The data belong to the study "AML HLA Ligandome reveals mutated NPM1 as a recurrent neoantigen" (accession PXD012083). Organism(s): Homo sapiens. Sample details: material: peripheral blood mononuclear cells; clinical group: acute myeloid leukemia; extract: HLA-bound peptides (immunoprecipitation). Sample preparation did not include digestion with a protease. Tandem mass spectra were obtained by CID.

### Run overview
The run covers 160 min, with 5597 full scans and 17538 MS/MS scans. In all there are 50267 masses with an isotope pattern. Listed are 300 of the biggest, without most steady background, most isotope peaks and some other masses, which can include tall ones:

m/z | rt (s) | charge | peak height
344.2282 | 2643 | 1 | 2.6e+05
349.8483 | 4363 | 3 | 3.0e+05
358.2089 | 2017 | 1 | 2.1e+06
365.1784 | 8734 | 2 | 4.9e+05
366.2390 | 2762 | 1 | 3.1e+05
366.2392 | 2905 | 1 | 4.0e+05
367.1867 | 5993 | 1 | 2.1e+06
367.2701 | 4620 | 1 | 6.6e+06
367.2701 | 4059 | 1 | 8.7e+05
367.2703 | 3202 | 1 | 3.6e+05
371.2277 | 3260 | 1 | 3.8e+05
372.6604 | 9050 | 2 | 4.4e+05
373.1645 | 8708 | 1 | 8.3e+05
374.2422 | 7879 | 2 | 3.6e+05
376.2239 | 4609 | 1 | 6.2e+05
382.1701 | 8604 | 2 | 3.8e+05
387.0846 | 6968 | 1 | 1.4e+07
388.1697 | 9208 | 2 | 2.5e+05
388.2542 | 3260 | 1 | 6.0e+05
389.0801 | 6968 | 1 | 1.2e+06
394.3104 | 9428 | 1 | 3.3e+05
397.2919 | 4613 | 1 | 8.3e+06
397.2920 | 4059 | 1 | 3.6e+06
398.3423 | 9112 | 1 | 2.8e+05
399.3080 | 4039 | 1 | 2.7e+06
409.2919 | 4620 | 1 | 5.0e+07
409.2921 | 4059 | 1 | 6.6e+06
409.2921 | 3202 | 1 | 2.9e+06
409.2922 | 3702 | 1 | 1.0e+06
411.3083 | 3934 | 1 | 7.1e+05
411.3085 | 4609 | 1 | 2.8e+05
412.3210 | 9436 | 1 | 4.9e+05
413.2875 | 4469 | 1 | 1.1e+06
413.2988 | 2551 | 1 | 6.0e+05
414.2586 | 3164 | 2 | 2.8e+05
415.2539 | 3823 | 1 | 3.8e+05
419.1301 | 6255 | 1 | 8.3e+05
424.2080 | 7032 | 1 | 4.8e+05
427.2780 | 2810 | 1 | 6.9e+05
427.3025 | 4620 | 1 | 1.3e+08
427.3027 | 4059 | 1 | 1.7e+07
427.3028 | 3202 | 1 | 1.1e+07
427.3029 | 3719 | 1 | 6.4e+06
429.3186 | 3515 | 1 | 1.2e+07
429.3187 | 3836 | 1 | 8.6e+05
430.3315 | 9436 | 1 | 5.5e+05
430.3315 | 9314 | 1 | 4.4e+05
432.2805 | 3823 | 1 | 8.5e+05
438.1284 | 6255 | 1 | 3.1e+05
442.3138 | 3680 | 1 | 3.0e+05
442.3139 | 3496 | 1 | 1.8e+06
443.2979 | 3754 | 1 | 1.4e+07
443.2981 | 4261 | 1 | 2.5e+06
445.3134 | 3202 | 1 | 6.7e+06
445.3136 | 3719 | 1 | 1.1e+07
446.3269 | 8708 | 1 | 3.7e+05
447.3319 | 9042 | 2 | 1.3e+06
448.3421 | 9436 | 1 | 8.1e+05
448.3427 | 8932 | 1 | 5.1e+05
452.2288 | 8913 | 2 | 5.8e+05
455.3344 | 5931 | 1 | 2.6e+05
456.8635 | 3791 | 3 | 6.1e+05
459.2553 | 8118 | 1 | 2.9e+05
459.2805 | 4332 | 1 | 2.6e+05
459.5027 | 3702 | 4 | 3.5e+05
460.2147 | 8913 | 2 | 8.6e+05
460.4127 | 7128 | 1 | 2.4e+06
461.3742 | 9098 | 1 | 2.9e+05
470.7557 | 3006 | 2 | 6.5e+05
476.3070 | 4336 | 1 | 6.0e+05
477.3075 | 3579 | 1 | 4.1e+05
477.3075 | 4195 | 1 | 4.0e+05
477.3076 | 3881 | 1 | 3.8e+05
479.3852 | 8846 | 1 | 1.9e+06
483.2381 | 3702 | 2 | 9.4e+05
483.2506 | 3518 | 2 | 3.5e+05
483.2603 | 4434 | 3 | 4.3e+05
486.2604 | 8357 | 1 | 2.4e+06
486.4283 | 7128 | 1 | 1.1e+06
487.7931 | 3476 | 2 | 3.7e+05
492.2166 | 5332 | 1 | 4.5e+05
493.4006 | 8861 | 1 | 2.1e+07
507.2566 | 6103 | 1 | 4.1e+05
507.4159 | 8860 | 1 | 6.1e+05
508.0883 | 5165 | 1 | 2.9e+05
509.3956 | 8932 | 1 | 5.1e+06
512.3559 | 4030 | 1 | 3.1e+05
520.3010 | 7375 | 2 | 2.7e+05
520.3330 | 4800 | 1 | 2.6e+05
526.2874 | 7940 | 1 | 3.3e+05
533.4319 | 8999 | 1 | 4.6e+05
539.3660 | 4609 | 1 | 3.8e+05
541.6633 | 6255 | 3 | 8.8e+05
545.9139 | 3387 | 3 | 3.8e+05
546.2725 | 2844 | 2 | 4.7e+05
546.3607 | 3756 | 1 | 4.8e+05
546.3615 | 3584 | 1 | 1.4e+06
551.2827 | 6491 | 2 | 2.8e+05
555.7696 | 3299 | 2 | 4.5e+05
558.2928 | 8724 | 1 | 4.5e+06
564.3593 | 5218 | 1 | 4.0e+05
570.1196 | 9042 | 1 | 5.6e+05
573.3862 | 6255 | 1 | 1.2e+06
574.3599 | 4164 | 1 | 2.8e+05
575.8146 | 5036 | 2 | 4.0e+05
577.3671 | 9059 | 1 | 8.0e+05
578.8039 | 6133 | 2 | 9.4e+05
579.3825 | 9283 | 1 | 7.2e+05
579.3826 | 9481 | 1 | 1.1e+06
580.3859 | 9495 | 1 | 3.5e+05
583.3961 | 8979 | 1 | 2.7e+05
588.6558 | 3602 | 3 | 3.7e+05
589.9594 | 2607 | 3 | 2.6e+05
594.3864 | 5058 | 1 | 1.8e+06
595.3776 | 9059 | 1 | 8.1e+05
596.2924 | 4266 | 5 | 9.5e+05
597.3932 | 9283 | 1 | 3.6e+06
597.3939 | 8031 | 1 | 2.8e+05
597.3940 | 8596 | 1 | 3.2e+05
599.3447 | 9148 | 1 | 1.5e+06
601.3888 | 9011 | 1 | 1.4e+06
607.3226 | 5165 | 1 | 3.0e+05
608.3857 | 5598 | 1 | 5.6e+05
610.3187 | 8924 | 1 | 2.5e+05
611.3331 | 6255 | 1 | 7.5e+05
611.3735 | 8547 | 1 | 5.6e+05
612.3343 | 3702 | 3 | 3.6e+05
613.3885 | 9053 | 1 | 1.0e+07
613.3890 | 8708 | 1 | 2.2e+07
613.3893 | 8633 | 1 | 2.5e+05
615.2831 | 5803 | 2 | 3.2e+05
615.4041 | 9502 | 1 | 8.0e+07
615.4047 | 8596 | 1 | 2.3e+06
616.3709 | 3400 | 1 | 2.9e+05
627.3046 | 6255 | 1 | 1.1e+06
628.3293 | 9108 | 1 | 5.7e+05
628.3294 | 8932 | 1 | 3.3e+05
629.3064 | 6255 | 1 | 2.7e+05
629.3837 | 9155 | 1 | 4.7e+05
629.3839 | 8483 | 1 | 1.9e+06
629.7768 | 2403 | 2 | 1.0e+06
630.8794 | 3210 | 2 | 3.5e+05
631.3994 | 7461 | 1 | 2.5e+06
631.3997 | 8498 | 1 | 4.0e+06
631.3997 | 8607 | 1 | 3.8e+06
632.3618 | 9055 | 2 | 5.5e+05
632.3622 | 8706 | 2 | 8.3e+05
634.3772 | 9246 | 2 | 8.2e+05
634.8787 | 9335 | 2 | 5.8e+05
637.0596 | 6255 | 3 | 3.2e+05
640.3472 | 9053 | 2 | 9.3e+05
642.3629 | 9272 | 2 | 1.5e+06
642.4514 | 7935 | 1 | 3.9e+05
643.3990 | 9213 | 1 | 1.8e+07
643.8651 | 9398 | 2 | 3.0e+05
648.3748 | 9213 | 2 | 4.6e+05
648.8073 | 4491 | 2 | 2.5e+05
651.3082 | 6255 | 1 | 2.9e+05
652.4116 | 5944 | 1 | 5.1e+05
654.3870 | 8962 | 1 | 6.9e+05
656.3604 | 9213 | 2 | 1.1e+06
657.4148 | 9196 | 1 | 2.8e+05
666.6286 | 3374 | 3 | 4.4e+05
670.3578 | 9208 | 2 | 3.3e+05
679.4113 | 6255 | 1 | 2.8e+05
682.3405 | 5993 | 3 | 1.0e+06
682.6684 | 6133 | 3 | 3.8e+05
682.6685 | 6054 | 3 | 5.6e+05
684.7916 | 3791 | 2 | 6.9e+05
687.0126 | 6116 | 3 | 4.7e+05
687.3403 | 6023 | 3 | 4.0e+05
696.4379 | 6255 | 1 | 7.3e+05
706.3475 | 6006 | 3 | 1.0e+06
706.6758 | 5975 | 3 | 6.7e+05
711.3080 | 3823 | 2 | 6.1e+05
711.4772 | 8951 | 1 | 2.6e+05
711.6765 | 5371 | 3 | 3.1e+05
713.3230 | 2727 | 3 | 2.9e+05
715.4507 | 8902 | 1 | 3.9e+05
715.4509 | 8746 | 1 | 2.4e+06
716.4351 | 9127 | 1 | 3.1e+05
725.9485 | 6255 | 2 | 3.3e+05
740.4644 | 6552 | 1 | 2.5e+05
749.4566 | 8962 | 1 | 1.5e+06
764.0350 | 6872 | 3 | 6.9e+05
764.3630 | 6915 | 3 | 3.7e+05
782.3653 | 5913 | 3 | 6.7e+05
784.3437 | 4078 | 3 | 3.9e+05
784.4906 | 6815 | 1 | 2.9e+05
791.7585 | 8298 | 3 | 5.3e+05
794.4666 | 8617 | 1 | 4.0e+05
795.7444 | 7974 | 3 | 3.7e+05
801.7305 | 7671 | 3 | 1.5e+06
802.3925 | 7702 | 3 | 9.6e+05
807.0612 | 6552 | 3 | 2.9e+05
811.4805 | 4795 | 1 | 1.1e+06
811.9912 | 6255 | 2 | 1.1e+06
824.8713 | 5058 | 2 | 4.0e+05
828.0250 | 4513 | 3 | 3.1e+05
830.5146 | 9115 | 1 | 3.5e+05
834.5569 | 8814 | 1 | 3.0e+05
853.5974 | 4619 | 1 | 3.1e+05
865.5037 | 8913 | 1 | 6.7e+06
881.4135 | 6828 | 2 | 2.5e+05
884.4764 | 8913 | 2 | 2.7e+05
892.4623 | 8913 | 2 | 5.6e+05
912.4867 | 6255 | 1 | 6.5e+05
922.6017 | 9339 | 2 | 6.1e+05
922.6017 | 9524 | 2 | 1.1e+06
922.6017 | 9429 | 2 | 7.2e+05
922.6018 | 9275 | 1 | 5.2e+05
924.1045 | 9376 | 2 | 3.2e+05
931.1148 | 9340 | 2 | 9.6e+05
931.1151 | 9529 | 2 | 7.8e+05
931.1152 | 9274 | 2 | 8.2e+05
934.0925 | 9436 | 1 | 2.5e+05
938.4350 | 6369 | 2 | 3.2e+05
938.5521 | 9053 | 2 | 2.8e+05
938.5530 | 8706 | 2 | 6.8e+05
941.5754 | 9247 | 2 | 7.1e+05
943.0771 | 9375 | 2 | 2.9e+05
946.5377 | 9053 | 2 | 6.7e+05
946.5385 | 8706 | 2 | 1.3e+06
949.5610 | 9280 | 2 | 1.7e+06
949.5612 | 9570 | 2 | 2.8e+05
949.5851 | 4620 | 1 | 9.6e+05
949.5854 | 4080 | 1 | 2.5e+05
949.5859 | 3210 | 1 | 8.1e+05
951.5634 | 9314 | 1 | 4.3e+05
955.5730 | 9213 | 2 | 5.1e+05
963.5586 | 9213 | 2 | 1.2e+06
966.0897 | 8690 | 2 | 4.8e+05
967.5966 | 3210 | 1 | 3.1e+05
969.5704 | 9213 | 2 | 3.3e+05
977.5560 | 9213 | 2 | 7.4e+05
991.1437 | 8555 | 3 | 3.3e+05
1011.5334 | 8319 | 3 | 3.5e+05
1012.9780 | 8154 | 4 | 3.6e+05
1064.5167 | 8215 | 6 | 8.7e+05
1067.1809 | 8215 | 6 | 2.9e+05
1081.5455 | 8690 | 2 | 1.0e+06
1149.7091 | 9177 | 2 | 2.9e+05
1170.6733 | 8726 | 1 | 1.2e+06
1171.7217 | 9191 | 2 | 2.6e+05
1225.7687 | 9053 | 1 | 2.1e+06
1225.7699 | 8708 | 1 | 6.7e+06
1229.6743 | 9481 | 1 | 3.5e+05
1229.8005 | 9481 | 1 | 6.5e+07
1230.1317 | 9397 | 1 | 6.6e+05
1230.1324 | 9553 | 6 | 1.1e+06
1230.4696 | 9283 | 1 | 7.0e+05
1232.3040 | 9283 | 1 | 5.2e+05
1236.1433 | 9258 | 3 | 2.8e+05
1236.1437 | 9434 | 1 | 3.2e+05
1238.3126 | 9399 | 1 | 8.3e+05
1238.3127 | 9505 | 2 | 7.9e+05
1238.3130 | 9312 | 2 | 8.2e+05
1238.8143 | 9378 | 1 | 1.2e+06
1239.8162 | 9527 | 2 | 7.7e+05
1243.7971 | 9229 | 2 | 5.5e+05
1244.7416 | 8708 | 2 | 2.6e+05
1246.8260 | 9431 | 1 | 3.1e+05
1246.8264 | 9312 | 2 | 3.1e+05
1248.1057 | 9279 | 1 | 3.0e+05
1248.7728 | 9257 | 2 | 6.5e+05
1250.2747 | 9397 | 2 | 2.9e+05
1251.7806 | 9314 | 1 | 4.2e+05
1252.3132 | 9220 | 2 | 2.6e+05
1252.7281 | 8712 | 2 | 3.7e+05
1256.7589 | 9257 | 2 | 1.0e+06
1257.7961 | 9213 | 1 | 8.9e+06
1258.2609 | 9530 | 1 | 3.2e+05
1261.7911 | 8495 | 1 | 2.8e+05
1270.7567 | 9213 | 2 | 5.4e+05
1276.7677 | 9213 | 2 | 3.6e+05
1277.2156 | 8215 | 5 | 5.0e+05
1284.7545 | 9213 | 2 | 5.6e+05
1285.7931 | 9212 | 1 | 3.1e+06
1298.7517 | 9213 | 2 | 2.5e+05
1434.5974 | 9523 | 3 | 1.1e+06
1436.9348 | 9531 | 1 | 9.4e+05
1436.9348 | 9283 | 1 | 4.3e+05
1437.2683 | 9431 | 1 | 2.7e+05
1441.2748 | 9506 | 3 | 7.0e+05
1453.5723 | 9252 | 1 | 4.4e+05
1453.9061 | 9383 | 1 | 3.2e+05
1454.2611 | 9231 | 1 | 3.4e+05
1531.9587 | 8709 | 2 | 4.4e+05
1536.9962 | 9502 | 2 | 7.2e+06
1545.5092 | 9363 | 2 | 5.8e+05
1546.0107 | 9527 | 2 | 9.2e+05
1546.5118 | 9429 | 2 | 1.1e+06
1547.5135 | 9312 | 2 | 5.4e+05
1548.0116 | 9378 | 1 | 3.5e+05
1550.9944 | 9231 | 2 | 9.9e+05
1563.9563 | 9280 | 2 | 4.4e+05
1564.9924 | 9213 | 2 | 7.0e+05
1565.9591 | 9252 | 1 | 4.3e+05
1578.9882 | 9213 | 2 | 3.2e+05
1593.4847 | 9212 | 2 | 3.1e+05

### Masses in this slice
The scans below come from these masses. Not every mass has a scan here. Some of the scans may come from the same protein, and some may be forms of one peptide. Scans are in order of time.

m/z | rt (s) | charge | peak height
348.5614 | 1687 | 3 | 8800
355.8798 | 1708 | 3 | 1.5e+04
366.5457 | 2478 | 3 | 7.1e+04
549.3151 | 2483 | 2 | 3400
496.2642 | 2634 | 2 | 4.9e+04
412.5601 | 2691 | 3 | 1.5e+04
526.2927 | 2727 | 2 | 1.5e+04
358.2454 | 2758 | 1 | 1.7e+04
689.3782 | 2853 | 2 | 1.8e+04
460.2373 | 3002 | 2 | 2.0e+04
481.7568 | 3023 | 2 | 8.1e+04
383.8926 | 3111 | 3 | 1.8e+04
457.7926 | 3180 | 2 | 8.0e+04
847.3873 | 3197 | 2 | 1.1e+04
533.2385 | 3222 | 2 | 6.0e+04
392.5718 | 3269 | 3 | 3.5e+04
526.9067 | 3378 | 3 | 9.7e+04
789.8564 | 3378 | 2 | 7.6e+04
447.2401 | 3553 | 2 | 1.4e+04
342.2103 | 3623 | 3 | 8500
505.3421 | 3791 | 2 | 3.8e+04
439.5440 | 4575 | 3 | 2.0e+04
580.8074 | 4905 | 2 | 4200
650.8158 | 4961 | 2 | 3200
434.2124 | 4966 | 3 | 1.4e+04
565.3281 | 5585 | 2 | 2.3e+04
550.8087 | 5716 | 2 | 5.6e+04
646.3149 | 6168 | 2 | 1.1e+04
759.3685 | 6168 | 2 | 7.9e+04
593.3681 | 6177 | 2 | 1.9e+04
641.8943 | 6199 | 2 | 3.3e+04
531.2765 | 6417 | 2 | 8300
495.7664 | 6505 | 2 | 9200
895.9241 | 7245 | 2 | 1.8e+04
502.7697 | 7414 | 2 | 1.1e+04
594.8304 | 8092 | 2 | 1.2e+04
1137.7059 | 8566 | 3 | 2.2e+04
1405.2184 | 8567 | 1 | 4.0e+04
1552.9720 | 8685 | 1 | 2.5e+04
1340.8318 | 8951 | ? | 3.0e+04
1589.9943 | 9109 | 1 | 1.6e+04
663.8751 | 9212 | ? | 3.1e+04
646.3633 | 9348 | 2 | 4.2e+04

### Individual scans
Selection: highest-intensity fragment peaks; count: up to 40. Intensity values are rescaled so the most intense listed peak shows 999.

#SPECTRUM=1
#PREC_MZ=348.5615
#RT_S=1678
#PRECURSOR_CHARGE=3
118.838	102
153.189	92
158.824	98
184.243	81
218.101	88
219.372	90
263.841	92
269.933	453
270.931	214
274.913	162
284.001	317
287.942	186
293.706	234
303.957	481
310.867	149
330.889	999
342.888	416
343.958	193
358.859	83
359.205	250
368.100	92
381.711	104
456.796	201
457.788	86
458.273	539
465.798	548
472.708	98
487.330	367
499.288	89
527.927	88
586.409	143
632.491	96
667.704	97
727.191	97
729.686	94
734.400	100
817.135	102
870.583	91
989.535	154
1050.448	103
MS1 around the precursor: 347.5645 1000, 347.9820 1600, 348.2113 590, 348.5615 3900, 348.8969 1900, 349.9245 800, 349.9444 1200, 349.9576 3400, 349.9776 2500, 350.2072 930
Top hit: RTTVVARKL [firm]
Fragment annotation:
293.706 → y5++
342.888 → p-NH3+++
359.205 → b3
456.796 → b8++
458.273 → b4
487.330 → y4
586.409 → y5

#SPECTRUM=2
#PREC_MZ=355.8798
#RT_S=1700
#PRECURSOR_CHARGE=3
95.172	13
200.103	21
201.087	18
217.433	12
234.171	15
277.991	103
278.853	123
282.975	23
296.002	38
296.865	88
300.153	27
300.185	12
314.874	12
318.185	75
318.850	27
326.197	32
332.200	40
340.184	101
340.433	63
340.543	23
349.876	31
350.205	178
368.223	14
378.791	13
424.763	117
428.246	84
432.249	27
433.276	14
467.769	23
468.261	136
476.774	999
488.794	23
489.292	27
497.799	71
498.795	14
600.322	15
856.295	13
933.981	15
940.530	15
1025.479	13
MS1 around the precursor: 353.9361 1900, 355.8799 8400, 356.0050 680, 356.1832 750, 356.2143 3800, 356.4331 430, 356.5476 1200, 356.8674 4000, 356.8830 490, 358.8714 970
Top hit: IPKKLMHQA [firm]
Fragment annotation:
200.103 → y2-H2O
201.087 → y2-NH3
234.171 → b4++
300.153 → y5++
318.185 → y8+++
349.876 → p-H2O+++
350.205 → p-NH3+++
424.763 → b7++
428.246 → y7++
468.261 → y8-NH3++
476.774 → y8++
488.794 → b8++
489.292 → b8++ isotope

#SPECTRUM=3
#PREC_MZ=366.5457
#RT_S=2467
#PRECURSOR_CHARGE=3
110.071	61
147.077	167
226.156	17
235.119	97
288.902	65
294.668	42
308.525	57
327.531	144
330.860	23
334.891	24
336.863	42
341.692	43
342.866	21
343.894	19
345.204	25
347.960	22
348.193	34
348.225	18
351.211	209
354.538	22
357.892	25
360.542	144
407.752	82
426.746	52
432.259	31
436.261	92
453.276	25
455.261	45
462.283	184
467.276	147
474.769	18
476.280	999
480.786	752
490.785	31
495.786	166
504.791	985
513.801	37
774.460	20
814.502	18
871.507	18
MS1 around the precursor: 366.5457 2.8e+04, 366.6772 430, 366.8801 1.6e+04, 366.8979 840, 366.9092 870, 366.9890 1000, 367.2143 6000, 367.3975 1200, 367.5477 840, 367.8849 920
Top hit: HPKYRIGVGA [firm]
Fragment annotation:
110.071 → Imm-H
147.077 → y2
226.156 → internal PK
235.119 → b2
341.692 → b5++
345.204 → b3-H2O
360.542 → p-H2O+++
426.746 → b7++
432.259 → y8++
467.276 → b8-H2O++
476.280 → b8++
480.786 → y9++
495.786 → b9-H2O++
504.791 → b9++

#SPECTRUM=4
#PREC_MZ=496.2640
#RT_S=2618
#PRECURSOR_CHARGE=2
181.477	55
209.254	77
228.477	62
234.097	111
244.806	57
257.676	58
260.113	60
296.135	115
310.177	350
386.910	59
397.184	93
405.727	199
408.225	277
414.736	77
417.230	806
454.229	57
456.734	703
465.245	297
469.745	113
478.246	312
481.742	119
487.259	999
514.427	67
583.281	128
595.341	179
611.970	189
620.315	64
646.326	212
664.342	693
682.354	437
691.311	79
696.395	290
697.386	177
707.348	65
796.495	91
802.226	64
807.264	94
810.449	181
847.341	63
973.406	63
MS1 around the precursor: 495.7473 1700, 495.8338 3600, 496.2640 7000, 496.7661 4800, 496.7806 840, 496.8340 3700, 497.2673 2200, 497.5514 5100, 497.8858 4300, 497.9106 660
Top hit: GTHTVSVKY [firm]
Fragment annotation:
296.135 → b3
310.177 → y2
397.184 → b4
405.727 → b8++
408.225 → y7-H2O++
417.230 → y7++
478.246 → b5-H2O
487.259 → p-H2O++
583.281 → b6
595.341 → y5
664.342 → b7-H2O
682.354 → b7
696.395 → y6
810.449 → b8

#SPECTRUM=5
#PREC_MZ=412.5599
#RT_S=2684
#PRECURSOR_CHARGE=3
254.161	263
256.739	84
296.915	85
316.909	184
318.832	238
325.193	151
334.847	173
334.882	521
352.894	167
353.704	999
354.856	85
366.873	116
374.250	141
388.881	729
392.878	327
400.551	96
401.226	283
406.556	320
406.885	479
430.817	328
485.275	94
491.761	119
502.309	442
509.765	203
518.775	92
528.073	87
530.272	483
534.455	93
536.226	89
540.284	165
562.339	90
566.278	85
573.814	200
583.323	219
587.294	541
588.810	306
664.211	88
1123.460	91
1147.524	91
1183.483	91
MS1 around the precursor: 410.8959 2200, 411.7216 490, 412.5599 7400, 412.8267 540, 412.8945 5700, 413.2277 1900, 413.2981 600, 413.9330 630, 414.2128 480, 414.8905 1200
Top hit: RPFEGFQRKA [firm]
Fragment annotation:
254.161 → b2
325.193 → y5++
353.704 → y6++
374.250 → y3
401.226 → b3
406.556 → p-H2O+++
406.885 → p-NH3+++
491.761 → y8++
502.309 → y4
509.765 → b8++
530.272 → b4
540.284 → y9++
573.814 → b9++
587.294 → b5

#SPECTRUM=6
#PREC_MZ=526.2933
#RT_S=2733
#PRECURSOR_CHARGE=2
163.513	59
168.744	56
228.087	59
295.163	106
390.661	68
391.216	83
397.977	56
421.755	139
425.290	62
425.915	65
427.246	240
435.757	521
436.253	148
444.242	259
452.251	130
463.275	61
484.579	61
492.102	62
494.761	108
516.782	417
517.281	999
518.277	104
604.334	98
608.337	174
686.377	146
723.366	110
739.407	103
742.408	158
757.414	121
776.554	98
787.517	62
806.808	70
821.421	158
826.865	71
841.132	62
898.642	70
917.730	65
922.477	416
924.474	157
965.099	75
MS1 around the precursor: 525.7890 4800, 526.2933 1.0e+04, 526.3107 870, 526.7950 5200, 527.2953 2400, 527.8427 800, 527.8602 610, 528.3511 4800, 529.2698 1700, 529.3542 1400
Top hit: KSIDNKALY [firm]
Fragment annotation:
295.163 → y2
435.757 → b8++
444.242 → b4
517.281 → p-H2O++
608.337 → y5
686.377 → b6
723.366 → y6
739.407 → b7-H2O
757.414 → b7

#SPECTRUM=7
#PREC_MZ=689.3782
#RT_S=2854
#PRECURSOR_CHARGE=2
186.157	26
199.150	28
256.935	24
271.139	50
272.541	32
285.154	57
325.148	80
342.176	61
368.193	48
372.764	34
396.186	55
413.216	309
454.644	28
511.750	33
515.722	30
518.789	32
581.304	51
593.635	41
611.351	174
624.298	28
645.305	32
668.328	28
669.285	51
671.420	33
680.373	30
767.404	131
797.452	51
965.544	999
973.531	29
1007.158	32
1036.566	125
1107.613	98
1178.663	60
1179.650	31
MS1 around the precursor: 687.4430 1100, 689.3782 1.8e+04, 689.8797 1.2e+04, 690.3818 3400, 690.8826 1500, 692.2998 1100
Top hit: AQAAAPASVPAQAPK [firm]
Fragment annotation:
271.139 → b3
325.148 → b4-NH3
342.176 → b4
368.193 → internal PAQA
396.186 → b5-NH3
413.216 → b5
518.789 → y11++
581.304 → b7
611.351 → y6
668.328 → b8
680.373 → p-H2O++
767.404 → b9
797.452 → y8
965.544 → y10
1036.566 → y11
1107.613 → y12
1178.663 → y13

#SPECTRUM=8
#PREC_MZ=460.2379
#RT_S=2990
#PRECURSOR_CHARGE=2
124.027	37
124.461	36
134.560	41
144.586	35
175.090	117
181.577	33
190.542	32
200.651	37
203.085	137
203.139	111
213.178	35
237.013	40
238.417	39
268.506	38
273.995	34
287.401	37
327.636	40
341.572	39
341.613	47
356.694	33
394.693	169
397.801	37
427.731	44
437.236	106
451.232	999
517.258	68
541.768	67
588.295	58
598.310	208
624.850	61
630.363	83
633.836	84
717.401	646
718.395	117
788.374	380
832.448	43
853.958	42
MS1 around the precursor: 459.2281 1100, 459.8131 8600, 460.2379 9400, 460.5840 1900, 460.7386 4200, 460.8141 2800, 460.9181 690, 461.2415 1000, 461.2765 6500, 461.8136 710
Top hit: AMSARAEAI [firm]
Fragment annotation:
175.090 → a2
203.085 → b2
203.139 → y2
394.693 → b8++
451.232 → p-H2O++
517.258 → b5
588.295 → b6
630.363 → y6
717.401 → y7
788.374 → b8

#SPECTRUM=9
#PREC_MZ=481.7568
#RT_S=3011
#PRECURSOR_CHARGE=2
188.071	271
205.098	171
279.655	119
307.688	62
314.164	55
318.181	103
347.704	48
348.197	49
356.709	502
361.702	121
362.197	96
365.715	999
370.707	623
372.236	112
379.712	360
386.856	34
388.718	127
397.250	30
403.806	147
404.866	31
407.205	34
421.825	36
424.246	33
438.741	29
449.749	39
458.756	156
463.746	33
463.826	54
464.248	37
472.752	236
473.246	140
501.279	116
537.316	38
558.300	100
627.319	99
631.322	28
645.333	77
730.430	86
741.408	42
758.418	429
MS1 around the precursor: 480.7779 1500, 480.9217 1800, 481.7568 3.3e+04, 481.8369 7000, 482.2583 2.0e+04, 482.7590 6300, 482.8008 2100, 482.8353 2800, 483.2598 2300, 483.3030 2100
Top hit: RSKEGSIW [firm]
Fragment annotation:
205.098 → y1
279.655 → b5++
314.164 → b6-H2O++
318.181 → y2
370.707 → b7-H2O++
372.236 → b3
379.712 → b7++
472.752 → p-H2O++
473.246 → p-NH3++
501.279 → b4
558.300 → b5
627.319 → b6-H2O
645.333 → b6
758.418 → b7

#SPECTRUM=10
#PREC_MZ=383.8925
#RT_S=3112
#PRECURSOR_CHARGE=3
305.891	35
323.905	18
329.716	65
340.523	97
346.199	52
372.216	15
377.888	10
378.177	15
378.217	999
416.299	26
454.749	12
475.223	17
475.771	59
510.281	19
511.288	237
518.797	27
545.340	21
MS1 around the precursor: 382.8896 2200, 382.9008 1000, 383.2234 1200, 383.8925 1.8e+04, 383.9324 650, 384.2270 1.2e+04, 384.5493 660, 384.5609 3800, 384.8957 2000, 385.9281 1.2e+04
Top hit: KAYEIEKRL [firm]
Fragment annotation:
329.716 → y5++
377.888 → p-H2O+++
378.217 → p-NH3+++
416.299 → y3
475.223 → b4-NH3
475.771 → y7++
511.288 → y8++
545.340 → y4

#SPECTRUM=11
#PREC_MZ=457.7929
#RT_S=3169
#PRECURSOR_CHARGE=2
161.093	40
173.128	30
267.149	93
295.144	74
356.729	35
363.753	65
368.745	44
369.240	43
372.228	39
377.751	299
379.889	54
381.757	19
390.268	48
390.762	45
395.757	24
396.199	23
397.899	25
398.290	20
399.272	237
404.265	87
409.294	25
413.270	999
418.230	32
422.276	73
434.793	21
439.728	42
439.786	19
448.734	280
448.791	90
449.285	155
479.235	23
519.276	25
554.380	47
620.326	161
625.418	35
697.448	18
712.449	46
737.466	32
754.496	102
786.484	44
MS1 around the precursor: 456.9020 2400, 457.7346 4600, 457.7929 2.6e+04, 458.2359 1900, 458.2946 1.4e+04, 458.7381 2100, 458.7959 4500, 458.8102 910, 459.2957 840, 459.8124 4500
Top hit: KLRGVSLAA [firm]
Fragment annotation:
161.093 → y2
368.745 → b7-H2O++
369.240 → b7-NH3++
377.751 → b7++
398.290 → b3
404.265 → b8-H2O++
413.270 → b8++
448.791 → p-H2O++
449.285 → p-NH3++
554.380 → b5
737.466 → b7-NH3
754.496 → b7
786.484 → y8

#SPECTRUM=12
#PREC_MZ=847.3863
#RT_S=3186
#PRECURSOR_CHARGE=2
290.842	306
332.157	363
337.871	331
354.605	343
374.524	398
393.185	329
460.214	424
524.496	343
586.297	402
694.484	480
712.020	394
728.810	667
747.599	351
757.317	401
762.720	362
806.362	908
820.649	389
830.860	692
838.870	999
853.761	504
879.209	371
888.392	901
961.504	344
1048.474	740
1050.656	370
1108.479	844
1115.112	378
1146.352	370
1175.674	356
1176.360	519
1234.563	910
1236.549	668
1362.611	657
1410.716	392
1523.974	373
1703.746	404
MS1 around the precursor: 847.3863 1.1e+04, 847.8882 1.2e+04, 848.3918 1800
Top hit: KNQSQGYNQWQQGQ [good]
Fragment annotation:
332.157 → y3
460.214 → y4
586.297 → b5
757.317 → y6-NH3
838.870 → p-NH3++
888.392 → y7
1048.474 → b9
1108.479 → y9
1234.563 → b10
1236.549 → y10
1362.611 → b11

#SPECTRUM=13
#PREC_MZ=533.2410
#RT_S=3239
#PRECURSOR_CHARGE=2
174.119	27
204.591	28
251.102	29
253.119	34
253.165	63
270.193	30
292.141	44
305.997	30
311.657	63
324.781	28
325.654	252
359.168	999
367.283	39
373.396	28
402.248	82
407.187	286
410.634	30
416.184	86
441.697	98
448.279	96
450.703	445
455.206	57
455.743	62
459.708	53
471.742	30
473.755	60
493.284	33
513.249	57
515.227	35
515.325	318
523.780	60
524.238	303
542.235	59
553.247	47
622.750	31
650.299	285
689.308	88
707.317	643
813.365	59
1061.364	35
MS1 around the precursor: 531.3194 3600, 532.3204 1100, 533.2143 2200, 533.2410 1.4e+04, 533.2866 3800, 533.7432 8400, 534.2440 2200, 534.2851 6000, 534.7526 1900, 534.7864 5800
Top hit: RSDPGHYSF [firm]
Fragment annotation:
251.102 → internal YS
253.119 → y2
292.141 → internal PGH
325.654 → b6++
359.168 → b3
407.187 → b7++
416.184 → y3
441.697 → b8-H2O++
450.703 → b8++
455.206 → internal PGHY
524.238 → p-H2O++
542.235 → internal PGHYS
553.247 → y4
650.299 → b6
689.308 → y6-H2O
707.317 → y6
813.365 → b7

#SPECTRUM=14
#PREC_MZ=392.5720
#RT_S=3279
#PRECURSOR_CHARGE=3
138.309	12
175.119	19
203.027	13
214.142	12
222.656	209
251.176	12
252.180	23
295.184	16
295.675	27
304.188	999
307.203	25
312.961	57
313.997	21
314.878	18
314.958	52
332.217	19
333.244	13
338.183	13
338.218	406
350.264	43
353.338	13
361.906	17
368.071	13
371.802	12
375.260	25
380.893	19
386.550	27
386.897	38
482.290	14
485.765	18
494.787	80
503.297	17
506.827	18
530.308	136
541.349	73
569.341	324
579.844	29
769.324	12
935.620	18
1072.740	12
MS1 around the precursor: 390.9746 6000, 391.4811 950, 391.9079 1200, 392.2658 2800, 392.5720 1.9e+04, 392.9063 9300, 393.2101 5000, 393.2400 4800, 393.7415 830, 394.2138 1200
Top hit: VALREIRRY [fair]
Fragment annotation:
295.675 → y4-NH3++
304.188 → y4++
338.183 → y2
386.897 → p-NH3+++
494.787 → y7-NH3++
503.297 → y7++
530.308 → y8-NH3++
541.349 → a5
569.341 → b5

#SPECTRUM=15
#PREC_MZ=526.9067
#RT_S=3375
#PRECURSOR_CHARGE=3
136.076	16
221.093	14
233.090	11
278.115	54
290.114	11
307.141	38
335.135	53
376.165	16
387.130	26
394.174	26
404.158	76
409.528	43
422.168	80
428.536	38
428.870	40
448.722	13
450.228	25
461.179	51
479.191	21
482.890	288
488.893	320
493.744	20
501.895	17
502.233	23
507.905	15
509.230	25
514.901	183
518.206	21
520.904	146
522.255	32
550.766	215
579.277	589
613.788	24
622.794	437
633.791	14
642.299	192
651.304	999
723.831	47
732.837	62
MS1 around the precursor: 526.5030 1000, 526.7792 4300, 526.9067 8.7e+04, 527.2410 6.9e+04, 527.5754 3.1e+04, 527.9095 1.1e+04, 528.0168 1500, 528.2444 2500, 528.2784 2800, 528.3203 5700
Top hit: GGYGSGGGSGGYGSRRF [firm]
Fragment annotation:
136.076 → Imm-Y
221.093 → internal GY
278.115 → b3
307.141 → a4
335.135 → b4
394.174 → a5
404.158 → b5-H2O
422.168 → b5
450.228 → y8++
461.179 → b6-H2O
479.191 → b6
488.893 → y15+++
493.744 → y9++
518.206 → b7-H2O
520.904 → p-H2O+++
522.255 → y10++
550.766 → y11++
579.277 → y12++
613.788 → y13-H2O++
622.794 → y13++
642.299 → y14-H2O++
651.304 → y14++
723.831 → y15-H2O++
732.837 → y15++

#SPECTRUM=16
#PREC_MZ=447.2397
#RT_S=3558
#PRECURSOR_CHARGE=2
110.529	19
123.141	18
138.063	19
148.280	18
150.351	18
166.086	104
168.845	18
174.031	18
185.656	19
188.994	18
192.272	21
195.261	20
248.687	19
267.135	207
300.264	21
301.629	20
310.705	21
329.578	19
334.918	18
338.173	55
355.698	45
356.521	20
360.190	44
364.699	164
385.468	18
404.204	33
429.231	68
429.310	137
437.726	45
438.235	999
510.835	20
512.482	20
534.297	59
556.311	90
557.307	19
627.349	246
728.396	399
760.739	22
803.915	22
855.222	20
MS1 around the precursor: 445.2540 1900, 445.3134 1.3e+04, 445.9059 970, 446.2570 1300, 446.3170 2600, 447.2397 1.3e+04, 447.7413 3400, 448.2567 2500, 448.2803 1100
Top hit: KSGSPVATF [firm]
Fragment annotation:
166.086 → y1
267.135 → y2
338.173 → y3
355.698 → b8-H2O++
360.190 → b4
364.699 → b8++
438.235 → p-H2O++
534.297 → y5
556.311 → b6
627.349 → b7
728.396 → b8

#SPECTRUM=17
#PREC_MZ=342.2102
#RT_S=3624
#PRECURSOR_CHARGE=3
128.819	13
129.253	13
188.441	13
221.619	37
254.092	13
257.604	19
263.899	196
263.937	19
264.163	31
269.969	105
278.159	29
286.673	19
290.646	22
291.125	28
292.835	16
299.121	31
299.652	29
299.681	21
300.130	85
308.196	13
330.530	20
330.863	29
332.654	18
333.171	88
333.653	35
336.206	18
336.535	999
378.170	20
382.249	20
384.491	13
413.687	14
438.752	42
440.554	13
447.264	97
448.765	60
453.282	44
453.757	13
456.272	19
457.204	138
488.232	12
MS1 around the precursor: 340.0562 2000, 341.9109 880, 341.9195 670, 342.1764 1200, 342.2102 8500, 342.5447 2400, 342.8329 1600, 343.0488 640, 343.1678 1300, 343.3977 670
Top hit: KSKDIALHL [good]
Fragment annotation:
221.619 → b4-NH3++
278.159 → b5-NH3++
286.673 → b5++
336.206 → p-H2O+++
336.535 → p-NH3+++
382.249 → y3
438.752 → b8-NH3++
447.264 → b8++
448.765 → y8++
453.282 → y4

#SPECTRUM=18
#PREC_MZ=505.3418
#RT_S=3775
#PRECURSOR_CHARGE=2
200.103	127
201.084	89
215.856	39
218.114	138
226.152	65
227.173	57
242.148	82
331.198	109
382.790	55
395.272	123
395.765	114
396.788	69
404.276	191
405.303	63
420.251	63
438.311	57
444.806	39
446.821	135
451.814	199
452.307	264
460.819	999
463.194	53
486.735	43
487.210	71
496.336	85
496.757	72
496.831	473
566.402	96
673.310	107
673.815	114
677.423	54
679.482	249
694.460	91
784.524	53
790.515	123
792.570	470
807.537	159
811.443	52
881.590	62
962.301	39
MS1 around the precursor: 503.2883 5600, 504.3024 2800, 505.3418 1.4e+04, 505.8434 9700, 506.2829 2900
Top hit: KPKVIIIQA [firm]
Fragment annotation:
200.103 → y2-H2O
201.084 → y2-NH3
218.114 → y2
226.152 → b2
227.173 → internal II
242.148 → internal IQ
331.198 → y3
396.788 → b7++
438.311 → internal PKVI
451.814 → b8-H2O++
452.307 → b8-NH3++
460.819 → b8++
496.336 → p-H2O++
496.831 → p-NH3++
566.402 → b5
679.482 → b6
784.524 → y7
792.570 → b7
881.590 → y8

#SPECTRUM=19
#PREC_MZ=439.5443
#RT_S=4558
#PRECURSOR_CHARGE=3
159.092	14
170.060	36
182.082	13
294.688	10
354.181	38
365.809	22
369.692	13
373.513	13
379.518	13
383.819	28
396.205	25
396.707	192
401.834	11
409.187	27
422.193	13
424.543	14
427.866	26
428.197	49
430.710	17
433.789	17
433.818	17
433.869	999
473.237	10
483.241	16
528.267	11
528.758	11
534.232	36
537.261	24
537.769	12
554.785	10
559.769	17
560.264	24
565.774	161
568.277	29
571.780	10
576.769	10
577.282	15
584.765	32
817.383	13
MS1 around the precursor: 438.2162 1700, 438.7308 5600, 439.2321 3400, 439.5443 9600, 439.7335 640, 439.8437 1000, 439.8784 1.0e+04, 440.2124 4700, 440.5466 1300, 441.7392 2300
Top hit: WGQKPWSQHY [firm]
Fragment annotation:
159.092 → Imm-W
182.082 → y1
409.187 → y6++
433.869 → p-NH3+++
473.237 → y7++
483.241 → b4-NH3
534.232 → y4
537.261 → y8++
559.769 → b9-NH3++
565.774 → y9++
568.277 → b9++

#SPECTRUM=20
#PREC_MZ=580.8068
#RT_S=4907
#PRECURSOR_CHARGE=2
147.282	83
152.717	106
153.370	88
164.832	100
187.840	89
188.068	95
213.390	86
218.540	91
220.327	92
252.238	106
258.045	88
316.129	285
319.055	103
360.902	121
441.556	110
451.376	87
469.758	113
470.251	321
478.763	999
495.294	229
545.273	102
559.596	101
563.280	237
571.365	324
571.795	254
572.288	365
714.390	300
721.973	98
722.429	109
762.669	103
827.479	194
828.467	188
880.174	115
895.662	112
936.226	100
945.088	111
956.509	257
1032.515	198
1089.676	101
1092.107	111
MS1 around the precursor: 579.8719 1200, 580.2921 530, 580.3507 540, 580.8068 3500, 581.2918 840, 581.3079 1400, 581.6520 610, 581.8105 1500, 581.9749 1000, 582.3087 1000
Top hit: KSIRNDIEW [good]
Fragment annotation:
316.129 → y2-H2O
469.758 → b8-H2O++
470.251 → b8-NH3++
478.763 → b8++
572.288 → p-NH3++
714.390 → b6
827.479 → b7
956.509 → b8
1032.515 → y8

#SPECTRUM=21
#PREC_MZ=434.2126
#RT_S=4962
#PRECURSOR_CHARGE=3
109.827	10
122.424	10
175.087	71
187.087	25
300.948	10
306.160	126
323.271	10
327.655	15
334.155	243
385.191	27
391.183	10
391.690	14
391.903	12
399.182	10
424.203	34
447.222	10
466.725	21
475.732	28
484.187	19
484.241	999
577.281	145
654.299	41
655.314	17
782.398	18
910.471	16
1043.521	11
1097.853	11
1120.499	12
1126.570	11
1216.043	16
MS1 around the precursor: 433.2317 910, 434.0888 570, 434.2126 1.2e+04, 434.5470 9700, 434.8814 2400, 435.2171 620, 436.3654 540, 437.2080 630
Top hit: FWGQKPWSQH [firm]
Fragment annotation:
306.160 → a2
327.655 → y5++
334.155 → b2
385.191 → y9+++
391.183 → b3
447.222 → y7-NH3++
475.732 → y8-NH3++
484.241 → y8++
577.281 → y9++
654.299 → y5
782.398 → y6

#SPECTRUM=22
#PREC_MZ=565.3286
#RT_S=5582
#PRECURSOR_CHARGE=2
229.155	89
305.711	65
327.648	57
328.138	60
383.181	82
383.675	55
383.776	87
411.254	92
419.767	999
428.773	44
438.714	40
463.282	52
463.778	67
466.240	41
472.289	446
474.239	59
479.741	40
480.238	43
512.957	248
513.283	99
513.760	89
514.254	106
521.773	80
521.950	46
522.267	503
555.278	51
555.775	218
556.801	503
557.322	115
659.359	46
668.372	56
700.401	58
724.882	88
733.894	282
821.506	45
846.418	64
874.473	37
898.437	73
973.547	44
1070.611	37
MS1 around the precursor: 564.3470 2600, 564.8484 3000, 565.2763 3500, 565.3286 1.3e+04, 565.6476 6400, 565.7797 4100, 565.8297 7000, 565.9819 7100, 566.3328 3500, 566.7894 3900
Top hit: RVVVRIDSW [firm]
Fragment annotation:
305.711 → b5++
411.254 → b7-NH3++
419.767 → b7++
463.282 → b8++
821.506 → b7-NH3
874.473 → y7
973.547 → y8

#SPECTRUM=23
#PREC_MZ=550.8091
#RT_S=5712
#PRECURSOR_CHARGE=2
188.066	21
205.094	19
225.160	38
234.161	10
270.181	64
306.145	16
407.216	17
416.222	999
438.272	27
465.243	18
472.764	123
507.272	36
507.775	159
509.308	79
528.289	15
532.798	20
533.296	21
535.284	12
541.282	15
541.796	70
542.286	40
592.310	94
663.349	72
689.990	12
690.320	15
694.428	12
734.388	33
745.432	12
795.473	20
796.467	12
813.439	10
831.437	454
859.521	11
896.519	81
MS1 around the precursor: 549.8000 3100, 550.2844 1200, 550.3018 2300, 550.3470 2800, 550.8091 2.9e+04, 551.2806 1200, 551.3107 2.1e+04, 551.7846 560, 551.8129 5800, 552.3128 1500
Top hit: VGLPAAGKTTW [firm]
Fragment annotation:
205.094 → y1
270.181 → b3
306.145 → y2
407.216 → y8-H2O++
416.222 → y8++
438.272 → b5
472.764 → y9++
509.308 → b6
535.284 → y4
592.310 → y5
663.349 → y6
694.428 → b8
734.388 → y7
795.473 → b9
831.437 → y8
896.519 → b10

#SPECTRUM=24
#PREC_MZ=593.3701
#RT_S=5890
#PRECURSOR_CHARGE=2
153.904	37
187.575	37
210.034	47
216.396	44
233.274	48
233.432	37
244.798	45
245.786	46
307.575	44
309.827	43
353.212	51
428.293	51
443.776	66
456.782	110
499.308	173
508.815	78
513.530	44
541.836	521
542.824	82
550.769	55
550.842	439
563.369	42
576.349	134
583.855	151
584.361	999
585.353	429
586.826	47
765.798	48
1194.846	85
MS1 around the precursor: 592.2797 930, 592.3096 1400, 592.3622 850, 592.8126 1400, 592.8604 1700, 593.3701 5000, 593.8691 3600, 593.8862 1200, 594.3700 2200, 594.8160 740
Top hit: unassigned

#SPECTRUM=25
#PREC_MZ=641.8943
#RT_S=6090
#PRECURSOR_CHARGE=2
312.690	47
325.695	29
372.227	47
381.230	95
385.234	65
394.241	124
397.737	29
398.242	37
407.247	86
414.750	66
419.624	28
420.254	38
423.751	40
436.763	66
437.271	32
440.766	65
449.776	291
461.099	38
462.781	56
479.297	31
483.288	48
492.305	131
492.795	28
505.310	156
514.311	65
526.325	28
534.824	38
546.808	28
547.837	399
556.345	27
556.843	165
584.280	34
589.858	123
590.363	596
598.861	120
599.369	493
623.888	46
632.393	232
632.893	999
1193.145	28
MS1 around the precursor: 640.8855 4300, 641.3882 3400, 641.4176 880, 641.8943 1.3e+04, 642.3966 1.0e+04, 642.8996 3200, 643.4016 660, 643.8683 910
Top hit: unknown

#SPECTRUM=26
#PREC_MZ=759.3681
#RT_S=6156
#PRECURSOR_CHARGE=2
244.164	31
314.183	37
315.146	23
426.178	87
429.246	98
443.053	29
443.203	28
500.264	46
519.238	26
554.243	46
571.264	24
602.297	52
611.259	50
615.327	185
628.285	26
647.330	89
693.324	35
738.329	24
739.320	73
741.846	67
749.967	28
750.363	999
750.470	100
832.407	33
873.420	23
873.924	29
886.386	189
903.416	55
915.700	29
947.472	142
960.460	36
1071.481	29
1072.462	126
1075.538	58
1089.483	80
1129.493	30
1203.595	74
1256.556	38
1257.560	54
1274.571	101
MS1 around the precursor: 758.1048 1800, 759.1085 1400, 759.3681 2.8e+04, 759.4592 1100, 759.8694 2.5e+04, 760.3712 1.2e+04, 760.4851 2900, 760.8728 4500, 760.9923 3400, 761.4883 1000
Top hit: QWQQGQFWGQKP [firm]
Fragment annotation:
244.164 → y2
314.183 → internal GQK
315.146 → b2
426.178 → b3-NH3
429.246 → y4
443.203 → b3
500.264 → internal WGQK
519.238 → internal GQFW
554.243 → b4-NH3
571.264 → b4
602.297 → y10++
611.259 → b5-NH3
615.327 → y5
628.285 → b5
693.324 → b11-NH3++
738.329 → b6-H2O
739.320 → b6-NH3
750.363 → p-H2O++
873.420 → y7-NH3
886.386 → b7-NH3
903.416 → b7
947.472 → y8
1071.481 → b8-H2O
1072.462 → b8-NH3
1075.538 → y9
1089.483 → b8
1129.493 → b9-NH3
1203.595 → y10
1256.556 → b10-H2O
1257.560 → b10-NH3
1274.571 → b10

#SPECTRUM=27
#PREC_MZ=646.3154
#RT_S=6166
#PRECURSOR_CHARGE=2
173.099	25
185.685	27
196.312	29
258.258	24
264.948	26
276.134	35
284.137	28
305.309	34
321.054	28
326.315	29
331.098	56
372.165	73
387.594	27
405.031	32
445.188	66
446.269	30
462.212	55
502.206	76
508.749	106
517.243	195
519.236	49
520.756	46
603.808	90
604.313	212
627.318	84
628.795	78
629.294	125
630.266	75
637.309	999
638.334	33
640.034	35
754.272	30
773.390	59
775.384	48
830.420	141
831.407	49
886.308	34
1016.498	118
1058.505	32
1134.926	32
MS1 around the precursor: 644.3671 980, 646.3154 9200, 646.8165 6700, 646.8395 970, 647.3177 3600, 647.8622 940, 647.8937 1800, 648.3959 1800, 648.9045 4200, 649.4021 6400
Top hit: QFWGQKPWSQ [firm]
Fragment annotation:
276.134 → b2
284.137 → internal PW
372.165 → internal WGQ
445.188 → b3-NH3
462.212 → b3
502.206 → b4-NH3
508.749 → y8++
517.243 → y4
519.236 → b4
520.756 → b8-H2O++
627.318 → y5-H2O
629.294 → b5-H2O
630.266 → b5-NH3
637.309 → p-H2O++
773.390 → y6
775.384 → b6
830.420 → y7
1016.498 → y8
1058.505 → b8

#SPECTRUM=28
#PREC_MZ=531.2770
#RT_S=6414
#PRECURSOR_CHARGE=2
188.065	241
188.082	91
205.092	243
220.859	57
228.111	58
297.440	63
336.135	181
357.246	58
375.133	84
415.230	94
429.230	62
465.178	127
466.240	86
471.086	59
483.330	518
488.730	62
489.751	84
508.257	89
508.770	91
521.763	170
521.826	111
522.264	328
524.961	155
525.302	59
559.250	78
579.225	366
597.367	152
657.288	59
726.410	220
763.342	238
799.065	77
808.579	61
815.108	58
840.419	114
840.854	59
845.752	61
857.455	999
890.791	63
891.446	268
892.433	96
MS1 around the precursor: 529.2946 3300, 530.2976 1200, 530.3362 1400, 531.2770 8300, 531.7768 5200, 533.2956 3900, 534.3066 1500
Top hit: AVKALNEMW [firm]
Fragment annotation:
336.135 → y2
375.133 → internal NEM
429.230 → b8++
465.178 → y3
483.330 → b5
522.264 → p-H2O++
579.225 → y4
597.367 → b6
726.410 → b7
763.342 → y6
840.419 → b8-NH3
857.455 → b8
891.446 → y7

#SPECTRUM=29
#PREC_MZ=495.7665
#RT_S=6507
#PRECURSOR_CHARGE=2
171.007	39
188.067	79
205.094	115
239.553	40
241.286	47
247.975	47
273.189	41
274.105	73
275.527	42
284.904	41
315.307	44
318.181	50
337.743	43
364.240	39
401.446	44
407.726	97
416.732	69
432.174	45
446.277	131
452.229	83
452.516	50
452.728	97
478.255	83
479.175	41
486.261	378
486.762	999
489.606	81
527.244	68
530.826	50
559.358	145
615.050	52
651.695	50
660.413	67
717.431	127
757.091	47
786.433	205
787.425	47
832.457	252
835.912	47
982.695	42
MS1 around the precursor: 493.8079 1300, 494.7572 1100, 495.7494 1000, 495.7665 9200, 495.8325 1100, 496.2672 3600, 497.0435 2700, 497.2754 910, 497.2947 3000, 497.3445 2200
Top hit: SADGTIKLW [good]
Fragment annotation:
205.094 → y1
274.105 → b3
318.181 → y2
407.726 → y7-H2O++
416.732 → y7++
432.174 → b5
446.277 → y3
486.762 → p-H2O++
527.244 → b6-H2O
559.358 → y4
660.413 → y5
717.431 → y6
786.433 → b8
832.457 → y7

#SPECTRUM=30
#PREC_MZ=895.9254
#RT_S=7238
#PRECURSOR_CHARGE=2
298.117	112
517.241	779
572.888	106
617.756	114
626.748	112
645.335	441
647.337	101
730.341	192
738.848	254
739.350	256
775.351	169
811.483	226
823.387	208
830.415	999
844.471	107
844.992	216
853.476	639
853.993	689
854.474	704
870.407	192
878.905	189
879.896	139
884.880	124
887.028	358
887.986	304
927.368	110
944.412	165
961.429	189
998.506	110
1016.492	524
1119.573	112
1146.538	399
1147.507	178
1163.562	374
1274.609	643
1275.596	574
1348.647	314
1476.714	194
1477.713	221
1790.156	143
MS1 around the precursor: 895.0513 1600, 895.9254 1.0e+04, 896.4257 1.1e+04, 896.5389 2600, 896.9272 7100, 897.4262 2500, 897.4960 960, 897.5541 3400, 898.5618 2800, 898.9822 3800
Against scan 27, this peptide measures about 499.22 Da heavier. The peaks in common include that scan's y4, y7 and y8. Shifted by that mass: that scan's b2 to 775.351 (b6 here), b3 to 961.429 (b7 here), b6 to 1274.609 (b10 here).
Top hit: WQQGQFWGQKPWSQ [firm]
Fragment annotation:
298.117 → b2-NH3
517.241 → y4
645.335 → y5
730.341 → y12-NH3++
738.848 → y12++
739.350 → y12++ isotope
775.351 → b6
830.415 → y7
944.412 → b7-NH3
961.429 → b7
1016.492 → y8
1146.538 → y9-NH3
1163.562 → y9
1274.609 → b10
1348.647 → y11
1476.714 → y12
1477.713 → y12 isotope

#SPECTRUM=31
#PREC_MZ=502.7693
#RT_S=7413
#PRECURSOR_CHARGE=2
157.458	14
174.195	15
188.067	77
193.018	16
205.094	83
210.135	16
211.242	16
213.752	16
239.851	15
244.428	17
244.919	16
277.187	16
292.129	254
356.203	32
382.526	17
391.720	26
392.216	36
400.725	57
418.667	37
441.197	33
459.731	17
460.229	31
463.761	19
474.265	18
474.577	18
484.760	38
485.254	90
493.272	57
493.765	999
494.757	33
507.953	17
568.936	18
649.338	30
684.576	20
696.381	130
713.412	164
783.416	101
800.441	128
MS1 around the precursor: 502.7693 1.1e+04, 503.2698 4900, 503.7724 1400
Top hit: QARFPLSW [good]
Fragment annotation:
205.094 → y1
292.129 → y2
356.203 → b3
391.720 → b7-H2O++
392.216 → b7-NH3++
400.725 → b7++
485.254 → b4-H2O
493.765 → p-H2O++
649.338 → y5
696.381 → b6-NH3
713.412 → b6
783.416 → b7-NH3
800.441 → b7

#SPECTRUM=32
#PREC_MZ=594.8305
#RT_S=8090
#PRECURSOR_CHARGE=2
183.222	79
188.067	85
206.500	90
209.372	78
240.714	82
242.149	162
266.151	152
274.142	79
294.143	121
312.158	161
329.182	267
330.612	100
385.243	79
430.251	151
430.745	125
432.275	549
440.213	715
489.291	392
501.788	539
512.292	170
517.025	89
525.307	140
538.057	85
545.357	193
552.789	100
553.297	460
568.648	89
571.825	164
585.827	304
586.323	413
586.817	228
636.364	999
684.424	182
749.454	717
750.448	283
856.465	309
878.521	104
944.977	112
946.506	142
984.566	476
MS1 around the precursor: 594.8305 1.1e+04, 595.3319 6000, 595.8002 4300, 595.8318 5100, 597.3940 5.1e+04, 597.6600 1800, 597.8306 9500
Top hit: (pyro)-QSLQIFRKW [firm]
Fragment annotation:
242.149 → internal LQ
294.143 → b3-H2O
312.158 → b3
329.182 → internal SLQ
430.745 → y6-NH3++
432.275 → internal FRK
440.213 → b4
489.291 → y3
525.307 → a5
545.357 → internal IFRK
553.297 → b5
585.827 → p-H2O++
586.323 → p-NH3++
636.364 → y4
749.454 → y5
856.465 → b7
984.566 → b8

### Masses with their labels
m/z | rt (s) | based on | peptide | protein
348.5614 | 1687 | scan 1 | RTTVVARKL | DOCK2
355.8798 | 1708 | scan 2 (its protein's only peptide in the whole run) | IPKKLMHQA | TXNRD1 (or a close relative) (rests on one peptide)
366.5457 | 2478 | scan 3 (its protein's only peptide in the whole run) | HPKYRIGVGA | MACROH2A1 (rests on one peptide)
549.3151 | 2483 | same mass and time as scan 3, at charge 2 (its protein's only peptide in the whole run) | HPKYRIGVGA | MACROH2A1 (rests on one peptide)
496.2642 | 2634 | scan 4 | GTHTVSVKY | FLNA
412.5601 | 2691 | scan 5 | RPFEGFQRKA | HNRNPUL1
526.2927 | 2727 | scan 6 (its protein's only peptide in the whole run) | KSIDNKALY | PABPC1 (or a close relative) (rests on one peptide)
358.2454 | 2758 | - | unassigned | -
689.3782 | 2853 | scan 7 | AQAAAPASVPAQAPK | RPL29
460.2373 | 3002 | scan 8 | AMSARAEAI | RPL29
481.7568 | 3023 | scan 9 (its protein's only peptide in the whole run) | RSKEGSIW | LMAN2 (rests on one peptide)
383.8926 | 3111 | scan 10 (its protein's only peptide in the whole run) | KAYEIEKRL | PHF8 (rests on one peptide)
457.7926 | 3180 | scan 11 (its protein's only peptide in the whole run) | KLRGVSLAA | COL4A5 (rests on one peptide)
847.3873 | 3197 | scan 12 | KNQSQGYNQWQQGQ | HNRNPU
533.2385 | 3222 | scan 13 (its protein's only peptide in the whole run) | RSDPGHYSF | PSMB8 (rests on one peptide)
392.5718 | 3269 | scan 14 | VALREIRRY (uncertain) | H3C1 (or a close relative), if the peptide is right
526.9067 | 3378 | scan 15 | GGYGSGGGSGGYGSRRF | HNRNPA3
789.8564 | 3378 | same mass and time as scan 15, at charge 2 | GGYGSGGGSGGYGSRRF | HNRNPA3
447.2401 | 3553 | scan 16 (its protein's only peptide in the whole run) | KSGSPVATF | GRWD1 (rests on one peptide)
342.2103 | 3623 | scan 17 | KSKDIALHL | LGALS8
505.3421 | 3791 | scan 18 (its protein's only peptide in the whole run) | KPKVIIIQA | CASP1 (rests on one peptide)
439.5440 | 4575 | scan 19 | WGQKPWSQHY | HNRNPU
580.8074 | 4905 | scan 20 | KSIRNDIEW | MID1IP1
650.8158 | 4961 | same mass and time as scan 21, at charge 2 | FWGQKPWSQH | HNRNPU
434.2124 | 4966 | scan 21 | FWGQKPWSQH | HNRNPU
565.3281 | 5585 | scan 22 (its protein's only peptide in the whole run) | RVVVRIDSW | DIS3L (rests on one peptide)
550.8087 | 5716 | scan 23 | VGLPAAGKTTW | HNRNPUL1
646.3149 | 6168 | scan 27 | QFWGQKPWSQ | HNRNPU
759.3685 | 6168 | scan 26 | QWQQGQFWGQKP | HNRNPU
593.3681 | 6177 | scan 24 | unassigned | -
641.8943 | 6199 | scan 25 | unassigned | -
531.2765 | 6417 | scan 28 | AVKALNEMW | PDS5A (or a close relative)
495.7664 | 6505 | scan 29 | SADGTIKLW | TBL3 (or a close relative)
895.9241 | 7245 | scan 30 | WQQGQFWGQKPWSQ | HNRNPU
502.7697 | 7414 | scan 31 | QARFPLSW | MYADM
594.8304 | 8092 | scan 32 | (pyro)-QSLQIFRKW | INTS11
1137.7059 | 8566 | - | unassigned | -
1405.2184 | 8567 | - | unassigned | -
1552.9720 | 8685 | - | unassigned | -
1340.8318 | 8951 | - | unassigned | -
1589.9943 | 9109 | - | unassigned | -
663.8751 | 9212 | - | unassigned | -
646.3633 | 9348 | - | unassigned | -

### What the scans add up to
- Scans 5 and 23: 2 peptides of Heterogeneous nuclear ribonucleoprotein U-like protein 1 (HNRNPUL1, Q9BUJ2). These scans cover residues 427-437 and 519-528 of its 856 residues.
- Scans 7 and 8: 2 peptides of Large ribosomal subunit protein eL29 (RPL29, P47914). These scans cover residues 64-72 and 135-149 of its 159 residues.
- Scans 12, 19, 21, 26, 27 and 30: 6 peptides of Heterogeneous nuclear ribonucleoprotein U (HNRNPU, Q00839). These scans cover residues 796-820 of its 825 residues.